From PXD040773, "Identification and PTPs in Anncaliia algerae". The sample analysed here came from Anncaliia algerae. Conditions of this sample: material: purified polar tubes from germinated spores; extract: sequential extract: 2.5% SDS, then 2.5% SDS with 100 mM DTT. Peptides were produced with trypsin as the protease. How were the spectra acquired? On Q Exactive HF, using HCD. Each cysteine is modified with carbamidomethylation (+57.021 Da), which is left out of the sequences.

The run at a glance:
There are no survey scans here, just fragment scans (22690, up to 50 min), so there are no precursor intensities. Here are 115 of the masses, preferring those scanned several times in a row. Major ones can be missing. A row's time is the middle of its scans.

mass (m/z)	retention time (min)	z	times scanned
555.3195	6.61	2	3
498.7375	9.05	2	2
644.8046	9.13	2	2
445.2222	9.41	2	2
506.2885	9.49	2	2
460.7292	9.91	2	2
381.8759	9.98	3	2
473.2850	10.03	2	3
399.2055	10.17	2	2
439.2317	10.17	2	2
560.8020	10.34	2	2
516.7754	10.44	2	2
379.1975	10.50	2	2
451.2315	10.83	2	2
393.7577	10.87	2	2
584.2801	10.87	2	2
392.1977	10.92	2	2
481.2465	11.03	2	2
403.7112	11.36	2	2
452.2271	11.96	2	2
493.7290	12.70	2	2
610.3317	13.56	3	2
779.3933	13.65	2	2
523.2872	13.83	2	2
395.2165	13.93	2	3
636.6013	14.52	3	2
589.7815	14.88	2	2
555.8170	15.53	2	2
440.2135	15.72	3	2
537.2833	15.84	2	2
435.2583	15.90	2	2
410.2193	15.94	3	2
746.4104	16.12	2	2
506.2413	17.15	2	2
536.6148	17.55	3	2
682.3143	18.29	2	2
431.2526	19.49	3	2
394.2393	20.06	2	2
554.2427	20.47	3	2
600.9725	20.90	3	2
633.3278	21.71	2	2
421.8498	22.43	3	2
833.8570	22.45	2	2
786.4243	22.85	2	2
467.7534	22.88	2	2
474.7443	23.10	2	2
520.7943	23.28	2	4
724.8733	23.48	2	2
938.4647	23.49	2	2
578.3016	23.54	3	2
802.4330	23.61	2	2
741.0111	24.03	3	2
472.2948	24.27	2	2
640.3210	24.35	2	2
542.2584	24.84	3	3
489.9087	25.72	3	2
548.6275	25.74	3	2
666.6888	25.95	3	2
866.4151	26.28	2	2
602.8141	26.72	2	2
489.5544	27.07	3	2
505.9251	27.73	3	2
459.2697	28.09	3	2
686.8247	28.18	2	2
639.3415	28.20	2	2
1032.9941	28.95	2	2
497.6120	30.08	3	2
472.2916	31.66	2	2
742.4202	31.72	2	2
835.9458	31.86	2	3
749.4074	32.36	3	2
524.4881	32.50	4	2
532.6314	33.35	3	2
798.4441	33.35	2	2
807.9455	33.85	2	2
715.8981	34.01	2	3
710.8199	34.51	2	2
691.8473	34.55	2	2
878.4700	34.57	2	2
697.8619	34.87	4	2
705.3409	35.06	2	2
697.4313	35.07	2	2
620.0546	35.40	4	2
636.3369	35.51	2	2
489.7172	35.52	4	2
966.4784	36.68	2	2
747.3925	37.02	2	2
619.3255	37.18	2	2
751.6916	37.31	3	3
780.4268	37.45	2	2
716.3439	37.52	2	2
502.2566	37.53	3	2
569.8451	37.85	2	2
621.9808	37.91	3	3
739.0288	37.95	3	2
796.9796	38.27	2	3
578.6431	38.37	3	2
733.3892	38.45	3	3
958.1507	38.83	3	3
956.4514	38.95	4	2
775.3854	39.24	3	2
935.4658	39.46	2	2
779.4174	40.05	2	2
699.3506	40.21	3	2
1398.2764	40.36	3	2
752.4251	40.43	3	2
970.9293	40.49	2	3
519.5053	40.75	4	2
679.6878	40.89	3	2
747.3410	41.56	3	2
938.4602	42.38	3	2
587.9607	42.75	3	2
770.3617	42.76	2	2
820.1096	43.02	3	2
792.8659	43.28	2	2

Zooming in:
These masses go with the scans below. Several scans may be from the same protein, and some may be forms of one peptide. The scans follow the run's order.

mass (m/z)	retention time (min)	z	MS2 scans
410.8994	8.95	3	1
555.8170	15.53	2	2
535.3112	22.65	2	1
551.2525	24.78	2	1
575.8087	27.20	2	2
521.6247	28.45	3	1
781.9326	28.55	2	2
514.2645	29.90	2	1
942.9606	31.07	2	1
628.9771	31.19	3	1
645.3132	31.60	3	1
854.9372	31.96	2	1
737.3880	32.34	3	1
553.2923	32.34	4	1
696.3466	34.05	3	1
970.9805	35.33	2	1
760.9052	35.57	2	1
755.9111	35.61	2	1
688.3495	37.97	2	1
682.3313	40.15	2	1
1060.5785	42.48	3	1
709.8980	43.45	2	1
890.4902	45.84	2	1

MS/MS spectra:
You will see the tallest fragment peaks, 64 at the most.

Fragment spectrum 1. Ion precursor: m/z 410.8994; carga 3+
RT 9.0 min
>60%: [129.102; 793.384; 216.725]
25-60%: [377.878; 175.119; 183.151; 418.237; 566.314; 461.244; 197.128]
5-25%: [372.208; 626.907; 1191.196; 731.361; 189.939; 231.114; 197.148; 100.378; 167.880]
Annotation:
- y1, 175.12
- y3, 418.24
- y6, 793.38
- y7 2+, 461.24
- y9 2+, 566.31
- y9 3+, 377.88
- b2, 197.13
Possible sequences:
  VPLKPYDKDR	99%

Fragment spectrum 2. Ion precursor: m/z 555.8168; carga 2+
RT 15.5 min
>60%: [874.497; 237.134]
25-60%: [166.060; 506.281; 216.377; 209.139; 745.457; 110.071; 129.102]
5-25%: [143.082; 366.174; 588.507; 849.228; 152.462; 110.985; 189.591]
Annotation:
- y7, 745.46
- y8, 874.50
- y9 2+, 506.28
- b2, 237.13
- b3, 366.17
- a2, 209.14
- H immonium, 110.07
Possible sequences:
  VHEGLSVLTR	90%

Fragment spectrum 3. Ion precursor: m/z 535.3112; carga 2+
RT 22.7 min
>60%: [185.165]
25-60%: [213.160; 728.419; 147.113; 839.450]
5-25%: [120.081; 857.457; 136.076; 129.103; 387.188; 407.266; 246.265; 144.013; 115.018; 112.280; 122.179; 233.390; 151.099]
Annotation:
- y1, 147.11
- y6, 728.42
- y7, 857.46
- b2, 213.16
- y1-H2O, 129.10
- y3-H2O, 387.19
- y7-H2O, 839.45
- a2, 185.17
Possible sequences:
  IVEPLLEEK	90%

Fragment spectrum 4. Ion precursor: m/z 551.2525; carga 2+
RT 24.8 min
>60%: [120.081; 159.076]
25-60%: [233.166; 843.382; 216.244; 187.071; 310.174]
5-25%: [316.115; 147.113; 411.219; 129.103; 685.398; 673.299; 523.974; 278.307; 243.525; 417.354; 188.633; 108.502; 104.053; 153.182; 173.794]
Annotation:
- y1, 147.11
- y2, 310.17
- y3, 411.22
- y5, 673.30
- b2, 187.07
- b3, 316.12
- y1-H2O, 129.10
- a2, 159.08
- M immonium, 104.05
Possible sequences:
  DAELMMTYK	99%

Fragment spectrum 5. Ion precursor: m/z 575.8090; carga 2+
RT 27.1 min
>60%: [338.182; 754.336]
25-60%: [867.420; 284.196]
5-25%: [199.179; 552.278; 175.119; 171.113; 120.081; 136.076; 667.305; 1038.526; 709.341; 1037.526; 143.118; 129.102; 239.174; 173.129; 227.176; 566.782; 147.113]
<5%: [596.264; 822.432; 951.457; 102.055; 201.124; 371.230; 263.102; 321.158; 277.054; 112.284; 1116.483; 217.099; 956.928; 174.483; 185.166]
Annotation:
- y1, 175.12
- y2, 338.18
- y4, 552.28
- y5, 667.31
- y6, 754.34
- y7, 867.42
- y9, 1037.53
- b2, 171.11
- b3, 284.20
- y2-NH3, 321.16
- a2, 143.12
- IS-CO internal, 173.13
- II-CO internal, 199.18
- IS internal, 201.12
- II internal, 227.18
- GIIS internal, 371.23
- Y immonium, 136.08
- y9 M+1, 1038.53
Possible sequences:
  LGIISDVDYR	99%

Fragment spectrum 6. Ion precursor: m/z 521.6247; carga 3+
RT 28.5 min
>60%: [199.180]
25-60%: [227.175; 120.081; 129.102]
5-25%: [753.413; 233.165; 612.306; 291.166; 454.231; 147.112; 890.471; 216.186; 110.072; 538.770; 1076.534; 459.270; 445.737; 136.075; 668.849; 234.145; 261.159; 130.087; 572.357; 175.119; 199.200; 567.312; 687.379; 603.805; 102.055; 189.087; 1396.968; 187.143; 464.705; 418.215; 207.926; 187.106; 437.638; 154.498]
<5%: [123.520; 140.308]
Annotation:
- y1, 147.11
- y2, 234.15
- y3, 291.17
- y4, 454.23
- y5, 567.31
- y7, 753.41
- y8, 890.47
- y8 2+, 445.74
- y10, 1076.53
- y10 2+, 538.77
- y11 2+, 612.31
- y12 2+, 668.85
- b2, 227.18
- y1-H2O, 129.10
- y1-NH3, 130.09
- a2, 199.18
- SV internal, 187.11
- LF-CO internal, 233.17
- LF internal, 261.16
- E immonium, 102.06
- H immonium, 110.07
- F immonium, 120.08
- Y immonium, 136.08
Possible sequences:
  IILFGEHSVLYGSK	99%

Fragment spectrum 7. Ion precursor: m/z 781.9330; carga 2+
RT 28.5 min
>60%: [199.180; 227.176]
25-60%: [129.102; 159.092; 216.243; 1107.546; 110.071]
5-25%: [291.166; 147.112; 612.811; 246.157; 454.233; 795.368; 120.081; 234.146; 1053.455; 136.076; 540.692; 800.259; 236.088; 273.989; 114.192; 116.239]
The same neutral mass as scan 6, in a different charge state and at about the same time. Shared peaks include that scan's b2, y1, y2, y3 and y4.
Annotation:
- y1, 147.11
- y2, 234.15
- y3, 291.17
- y4, 454.23
- b2, 227.18
- y1-H2O, 129.10
- a2, 199.18
- H immonium, 110.07
- F immonium, 120.08
- Y immonium, 136.08
Possible sequences:
  IILFGEHSVLYGSK	90%

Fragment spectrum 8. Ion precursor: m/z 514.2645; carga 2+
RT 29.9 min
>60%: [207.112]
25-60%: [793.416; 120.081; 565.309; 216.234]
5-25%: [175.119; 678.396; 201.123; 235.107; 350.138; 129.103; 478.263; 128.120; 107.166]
Annotation:
- y1, 175.12
- y4, 565.31
- y5, 678.40
- y6, 793.42
- b2, 235.11
- b3, 350.14
- a2, 207.11
- F immonium, 120.08
Possible sequences:
  SFDILNYR	99%

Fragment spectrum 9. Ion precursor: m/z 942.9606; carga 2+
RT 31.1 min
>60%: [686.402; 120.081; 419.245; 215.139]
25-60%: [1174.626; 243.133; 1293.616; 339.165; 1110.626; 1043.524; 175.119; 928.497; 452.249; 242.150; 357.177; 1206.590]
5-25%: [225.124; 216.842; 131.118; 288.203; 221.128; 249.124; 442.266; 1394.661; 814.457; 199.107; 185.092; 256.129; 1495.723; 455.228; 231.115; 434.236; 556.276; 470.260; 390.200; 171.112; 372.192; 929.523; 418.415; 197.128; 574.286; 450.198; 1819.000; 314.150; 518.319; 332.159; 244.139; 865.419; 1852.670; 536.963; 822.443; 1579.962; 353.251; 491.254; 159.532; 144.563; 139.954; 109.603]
Annotation:
- y1, 175.12
- y2, 288.20
- y3, 419.25
- y4, 518.32
- y6, 686.40
- y7, 814.46
- y8, 928.50
- y9, 1043.52
- y10, 1206.59
- y11, 1293.62
- y12, 1394.66
- y13, 1495.72
- b2, 243.13
- b3, 390.20
- b4, 491.25
- b2-H2O, 225.12
- b3-H2O, 372.19
- b5-H2O, 574.29
- a2, 215.14
- AV internal, 171.11
- FT-CO internal, 221.13
- VM internal, 231.12
- FT internal, 249.12
- F immonium, 120.08
Possible sequences:
  EIFTTSYDNQPAVMIR	99%

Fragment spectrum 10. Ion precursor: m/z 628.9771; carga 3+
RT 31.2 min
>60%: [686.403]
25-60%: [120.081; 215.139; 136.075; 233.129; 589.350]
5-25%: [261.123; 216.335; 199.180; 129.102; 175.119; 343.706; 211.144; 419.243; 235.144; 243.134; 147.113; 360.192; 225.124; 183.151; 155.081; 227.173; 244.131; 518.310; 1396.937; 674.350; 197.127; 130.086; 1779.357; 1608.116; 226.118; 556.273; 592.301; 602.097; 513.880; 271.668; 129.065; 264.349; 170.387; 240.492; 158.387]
The same neutral mass as scan 9, in a different charge state and at about the same time. Recurring here: that scan's b2, y1, y3, y4 and y6.
Annotation:
- y1, 175.12
- y3, 419.24
- y4, 518.31
- y5, 589.35
- y6, 686.40
- y6 2+, 343.71
- b2, 243.13
- b5, 592.30
- b2-H2O, 225.12
- a2, 215.14
- QP internal, 226.12
- F immonium, 120.08
- Y immonium, 136.08
Possible sequences:
  EIFTTSYDNQPAVMIR	90%

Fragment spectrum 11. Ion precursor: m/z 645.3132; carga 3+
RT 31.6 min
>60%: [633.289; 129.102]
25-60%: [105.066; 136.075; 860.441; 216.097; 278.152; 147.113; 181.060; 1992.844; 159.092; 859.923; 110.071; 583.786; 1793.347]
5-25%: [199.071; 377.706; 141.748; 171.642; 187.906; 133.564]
Annotation:
- y1, 147.11
- y2, 278.15
- y5, 633.29
- y7, 860.44
- y14 2+, 859.92
- b2, 216.10
- y1-H2O, 129.10
- b2-NH3, 199.07
Possible sequences:
  SQDCLEELVKVPEEMK	90%

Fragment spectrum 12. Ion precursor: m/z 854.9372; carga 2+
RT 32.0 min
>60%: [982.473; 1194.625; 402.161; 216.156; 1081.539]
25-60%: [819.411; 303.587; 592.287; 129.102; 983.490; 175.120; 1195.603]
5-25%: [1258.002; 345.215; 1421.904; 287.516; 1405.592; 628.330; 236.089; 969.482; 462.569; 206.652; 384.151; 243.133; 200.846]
Annotation:
- y1, 175.12
- y5, 592.29
- y7, 819.41
- y8, 982.47
- y9, 1081.54
- y10, 1194.63
- b4, 402.16
- b6, 628.33
- b4-H2O, 384.15
Possible sequences:
  ATNDILVYNICGSIR	99%

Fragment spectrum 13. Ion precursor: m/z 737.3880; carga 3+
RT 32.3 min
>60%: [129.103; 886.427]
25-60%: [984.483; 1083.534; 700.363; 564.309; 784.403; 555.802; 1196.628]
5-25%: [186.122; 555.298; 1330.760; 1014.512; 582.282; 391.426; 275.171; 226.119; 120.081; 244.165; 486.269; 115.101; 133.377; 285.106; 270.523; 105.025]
Annotation:
- y3, 275.17
- y8, 784.40
- y10, 984.48
- y11, 1083.53
- y12, 1196.63
- b3 2+, 186.12
- b4, 486.27
- b6, 700.36
- b8, 886.43
- b9, 1014.51
- b10 2+, 564.31
- y1-H2O, 129.10
- b10-H2O 2+, 555.30
- b10-NH3 2+, 555.80
- F immonium, 120.08
Possible sequences:
  IRTDVDADKIVAEGAAYFGAK	90%

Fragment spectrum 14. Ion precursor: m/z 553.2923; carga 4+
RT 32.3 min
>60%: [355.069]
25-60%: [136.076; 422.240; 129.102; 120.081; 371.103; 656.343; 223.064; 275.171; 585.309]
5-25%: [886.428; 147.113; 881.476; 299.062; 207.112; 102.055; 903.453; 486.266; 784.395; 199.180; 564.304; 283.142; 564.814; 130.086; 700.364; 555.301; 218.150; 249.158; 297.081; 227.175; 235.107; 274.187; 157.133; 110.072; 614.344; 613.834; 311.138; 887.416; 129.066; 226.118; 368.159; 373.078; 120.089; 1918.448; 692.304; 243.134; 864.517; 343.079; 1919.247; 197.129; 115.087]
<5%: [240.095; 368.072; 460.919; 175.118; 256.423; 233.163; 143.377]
The same neutral mass as scan 13, in a different charge state and at about the same time. Shared peaks include scan 13's b4, b6, b8, b10 2+, y3 and y8.
Annotation:
- y1, 147.11
- y2, 218.15
- y3, 275.17
- y4, 422.24
- y5, 585.31
- y6, 656.34
- y8, 784.40
- b4, 486.27
- b6, 700.36
- b8, 886.43
- b10 2+, 564.30
- b11 2+, 613.83
- y1-H2O, 129.10
- y1-NH3, 130.09
- b10-H2O 2+, 555.30
- YFG internal, 368.16
- E immonium, 102.06
- F immonium, 120.08
- Y immonium, 136.08
Possible sequences:
  IRTDVDADKIVAEGAAYFGAK	99%

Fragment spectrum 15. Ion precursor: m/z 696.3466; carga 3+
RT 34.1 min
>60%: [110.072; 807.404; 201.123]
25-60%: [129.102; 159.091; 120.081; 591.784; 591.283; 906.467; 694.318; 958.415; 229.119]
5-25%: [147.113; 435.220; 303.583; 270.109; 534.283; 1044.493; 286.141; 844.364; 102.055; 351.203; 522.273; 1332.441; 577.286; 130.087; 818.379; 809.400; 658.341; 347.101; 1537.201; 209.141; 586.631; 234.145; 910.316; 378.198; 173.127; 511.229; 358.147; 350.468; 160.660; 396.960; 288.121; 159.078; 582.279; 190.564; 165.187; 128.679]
Annotation:
- y1, 147.11
- y2, 234.15
- y4, 378.20
- y5, 435.22
- y6, 534.28
- y7, 694.32
- y8, 807.40
- y9, 906.47
- y10 2+, 522.27
- b2, 229.12
- b3, 286.14
- b9, 1044.49
- b10 2+, 591.28
- y1-H2O, 129.10
- y1-NH3, 130.09
- b10-H2O 2+, 582.28
- a2, 201.12
- E immonium, 102.06
- H immonium, 110.07
- W immonium, 159.09
- b10 2+ M+1, 591.78
Possible sequences:
  DLGWKDSIEHVLCVGGSSK	99%

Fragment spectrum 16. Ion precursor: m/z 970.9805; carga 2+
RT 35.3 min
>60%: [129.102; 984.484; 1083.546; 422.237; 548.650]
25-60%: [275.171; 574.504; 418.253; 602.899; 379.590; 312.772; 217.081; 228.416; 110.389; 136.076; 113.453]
Compared with scan 13, this peptide measures about 269.20 Da lighter. Recurring here: that scan's y3, y10 and y11.
Annotation:
- y3, 275.17
- y4, 422.24
- y10, 984.48
- y11, 1083.55
- b2, 217.08
- y1-H2O, 129.10
- Y immonium, 136.08
Possible sequences:
  TDVDADKIVAEGAAYFGAK	90%

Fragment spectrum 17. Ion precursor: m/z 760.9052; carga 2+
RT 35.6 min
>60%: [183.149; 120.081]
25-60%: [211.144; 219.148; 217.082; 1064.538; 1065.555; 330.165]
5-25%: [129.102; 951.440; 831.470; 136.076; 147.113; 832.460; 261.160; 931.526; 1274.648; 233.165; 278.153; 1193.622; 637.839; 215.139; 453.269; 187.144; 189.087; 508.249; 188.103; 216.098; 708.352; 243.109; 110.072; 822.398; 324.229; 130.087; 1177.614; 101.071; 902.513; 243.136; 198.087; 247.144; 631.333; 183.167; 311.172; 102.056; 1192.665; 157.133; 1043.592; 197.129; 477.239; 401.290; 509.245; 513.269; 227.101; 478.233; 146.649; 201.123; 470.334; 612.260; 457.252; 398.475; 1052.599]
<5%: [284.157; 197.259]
Annotation:
- y1, 147.11
- y2, 278.15
- y4, 508.25
- y6, 708.35
- y7, 822.40
- y8, 951.44
- y9, 1064.54
- y10, 1177.61
- y11, 1274.65
- y11 2+, 637.84
- b2, 247.14
- y1-H2O, 129.10
- y1-NH3, 130.09
- a2, 219.15
- PIL internal, 324.23
- PILE internal, 453.27
- E immonium, 102.06
- F immonium, 120.08
Possible sequences:
  FVPILENSLTEMK	99%

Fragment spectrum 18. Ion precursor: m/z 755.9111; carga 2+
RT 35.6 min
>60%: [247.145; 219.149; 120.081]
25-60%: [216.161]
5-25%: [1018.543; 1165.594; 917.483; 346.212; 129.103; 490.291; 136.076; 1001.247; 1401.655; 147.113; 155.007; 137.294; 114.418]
Annotation:
- y1, 147.11
- y4, 490.29
- y9, 917.48
- y10, 1018.54
- b2, 247.15
- b3, 346.21
- y1-H2O, 129.10
- a2, 219.15
- F immonium, 120.08
Possible sequences:
  VFVFTGADAIETLK	90%

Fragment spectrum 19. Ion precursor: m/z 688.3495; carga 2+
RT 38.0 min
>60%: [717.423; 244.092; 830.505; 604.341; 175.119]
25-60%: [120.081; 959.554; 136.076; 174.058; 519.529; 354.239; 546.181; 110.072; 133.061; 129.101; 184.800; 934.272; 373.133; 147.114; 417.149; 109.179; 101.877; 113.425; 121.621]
Annotation:
- y1, 175.12
- y5, 604.34
- y6, 717.42
- y7, 830.51
- y8, 959.55
- b1, 174.06
- b3, 417.15
- b4, 546.18
- DQ internal, 244.09
- DQE internal, 373.13
Possible sequences:
  (ac)-MDQEIISTIQR	99%

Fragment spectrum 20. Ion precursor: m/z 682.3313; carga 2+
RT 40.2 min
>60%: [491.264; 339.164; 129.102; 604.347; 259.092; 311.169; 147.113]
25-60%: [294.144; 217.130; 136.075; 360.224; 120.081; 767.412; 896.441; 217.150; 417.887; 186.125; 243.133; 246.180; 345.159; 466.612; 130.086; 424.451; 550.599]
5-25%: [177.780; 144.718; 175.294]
Annotation:
- y1, 147.11
- y2, 246.18
- y3, 360.22
- y4, 491.26
- y5, 604.35
- y6, 767.41
- b3, 339.16
- y1-H2O, 129.10
- y1-NH3, 130.09
- a3, 311.17
- LE internal, 243.13
- EE internal, 259.09
- MNV internal, 345.16
- Y immonium, 136.08
Possible sequences:
  (pyro)-QNLEEYIMNVK	99%

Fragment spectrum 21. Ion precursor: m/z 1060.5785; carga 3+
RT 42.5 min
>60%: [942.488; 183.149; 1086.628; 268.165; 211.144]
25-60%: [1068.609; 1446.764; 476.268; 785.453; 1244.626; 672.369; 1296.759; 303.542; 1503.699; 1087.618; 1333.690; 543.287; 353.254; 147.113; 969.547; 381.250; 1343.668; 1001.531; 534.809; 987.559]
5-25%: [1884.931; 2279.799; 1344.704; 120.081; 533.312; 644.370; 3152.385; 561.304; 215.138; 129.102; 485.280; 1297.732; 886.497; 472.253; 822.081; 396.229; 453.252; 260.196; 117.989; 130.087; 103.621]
Annotation:
- y1, 147.11
- y2, 260.20
- y8, 1001.53
- y10, 1244.63
- y12, 1503.70
- y16 2+, 942.49
- b6, 672.37
- b7, 785.45
- b8, 886.50
- b9, 987.56
- b10, 1086.63
- b12, 1296.76
- y1-H2O, 129.10
- y1-NH3, 130.09
- b9-H2O, 969.55
- b9-H2O 2+, 485.28
- b10-H2O, 1068.61
- b10-H2O 2+, 534.81
- PI-CO internal, 183.15
- PI internal, 211.14
- IT internal, 215.14
- PIG internal, 268.17
- IPIG internal, 381.25
- F immonium, 120.08
Possible sequences:
  KGEIMLITTVPIPIGICVNEDTFHQLIK	90%

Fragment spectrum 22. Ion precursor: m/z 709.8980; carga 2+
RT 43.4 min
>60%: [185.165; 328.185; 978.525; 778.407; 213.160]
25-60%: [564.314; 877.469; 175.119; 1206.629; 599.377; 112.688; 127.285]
Annotation:
- y1, 175.12
- y4, 564.31
- y6, 778.41
- y7, 877.47
- y8, 978.53
- y10, 1206.63
- b2, 213.16
- b3, 328.19
- a2, 185.17
Possible sequences:
  VLDLTVVDFLER	99%

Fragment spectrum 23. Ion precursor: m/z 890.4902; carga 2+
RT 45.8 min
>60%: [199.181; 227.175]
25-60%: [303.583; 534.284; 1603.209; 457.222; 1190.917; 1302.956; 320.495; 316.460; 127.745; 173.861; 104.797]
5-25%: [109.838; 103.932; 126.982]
Annotation:
- y5, 534.28
- b2, 227.18
- a2, 199.18
Possible sequences:
  IILDDLLSSYLTATNK	60%
  none of these	40%

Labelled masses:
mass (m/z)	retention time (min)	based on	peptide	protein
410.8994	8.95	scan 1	VPLKPYDKDR	Ribosomal protein S4 (A0A059F428)
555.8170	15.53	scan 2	VHEGLSVLTR	GHMP kinase N-terminal domain-containing protein (A0A059EWR6)
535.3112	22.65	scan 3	IVEPLLEEK	Chaperone DnaK (A0A059EWH9)
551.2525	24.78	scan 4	DAELMMTYK	Chaperone DnaK (A0A059EWH9)
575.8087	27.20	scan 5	LGIISDVDYR	Ribosomal protein S4 (A0A059F428)
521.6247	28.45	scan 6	IILFGEHSVLYGSK	GHMP kinase N-terminal domain-containing protein (A0A059EWR6)
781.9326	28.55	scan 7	IILFGEHSVLYGSK	GHMP kinase N-terminal domain-containing protein (A0A059EWR6)
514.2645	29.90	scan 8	SFDILNYR	Uncharacterized protein (A0A059EYB9)
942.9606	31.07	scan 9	EIFTTSYDNQPAVMIR	Chaperone DnaK (A0A059EWH9)
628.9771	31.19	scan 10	EIFTTSYDNQPAVMIR	Chaperone DnaK (A0A059EWH9)
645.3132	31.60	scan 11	SQDCLEELVKVPEEMK	GHMP kinase N-terminal domain-containing protein (A0A059EWR6)
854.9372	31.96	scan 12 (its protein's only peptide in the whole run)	ATNDILVYNICGSIR	40S ribosomal protein S21 (A0A059F2W4) (rests on one peptide)
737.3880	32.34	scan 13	IRTDVDADKIVAEGAAYFGAK	Chaperone DnaK (A0A059EWH9)
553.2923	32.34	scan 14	IRTDVDADKIVAEGAAYFGAK	Chaperone DnaK (A0A059EWH9)
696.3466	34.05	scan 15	DLGWKDSIEHVLCVGGSSK	Chaperone DnaK (A0A059EWH9)
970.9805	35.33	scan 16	TDVDADKIVAEGAAYFGAK	Chaperone DnaK (A0A059EWH9)
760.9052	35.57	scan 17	FVPILENSLTEMK	Uncharacterized protein (A0A059EYB9)
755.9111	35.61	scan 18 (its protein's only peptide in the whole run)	VFVFTGADAIETLK	Translocation protein SEC62 (A0A059EZF9) (rests on one peptide)
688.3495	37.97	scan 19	(ac)-MDQEIISTIQR	Uncharacterized protein (A0A059EYB9)
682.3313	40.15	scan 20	(pyro)-QNLEEYIMNVK	Chaperone DnaK (A0A059EWH9)
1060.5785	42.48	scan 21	KGEIMLITTVPIPIGICVNEDTFHQLIK	Chaperone DnaK (A0A059EWH9)
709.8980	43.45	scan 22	VLDLTVVDFLER	Ribosomal protein S4 (A0A059F428)
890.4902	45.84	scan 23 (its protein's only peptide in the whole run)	IILDDLLSSYLTATNK (uncertain)	Signal peptidase complex subunit 2 (A0A059F153), if the peptide is right (rests on one peptide)

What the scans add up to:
- Scans 1, 5 and 22: 3 peptides of Ribosomal protein S4 (H312_00789, A0A059F428). These scans cover residues 12-21, 80-89 and 101-112 of its 186 residues.
- Scans 2, 6, 7 and 11: 3 peptides of GHMP kinase N-terminal domain-containing protein (H312_03433, A0A059EWR6). These scans cover residues 19-32, 118-127 and 226-241 of its 292 residues.
- Scans 3, 4, 9, 10, 13, 14, 15, 16, 20 and 21: 8 peptides of Chaperone DnaK (H312_03534, A0A059EWH9). These scans cover residues 370-388, 405-425, 432-459, 470-485, 573-581, 584-594 and 643-651 of its 662 residues.
- Scans 8, 17 and 19: 3 peptides of Uncharacterized protein (H312_02901, A0A059EYB9). These scans cover residues 1-11, 250-257 and 386-398 of its 577 residues.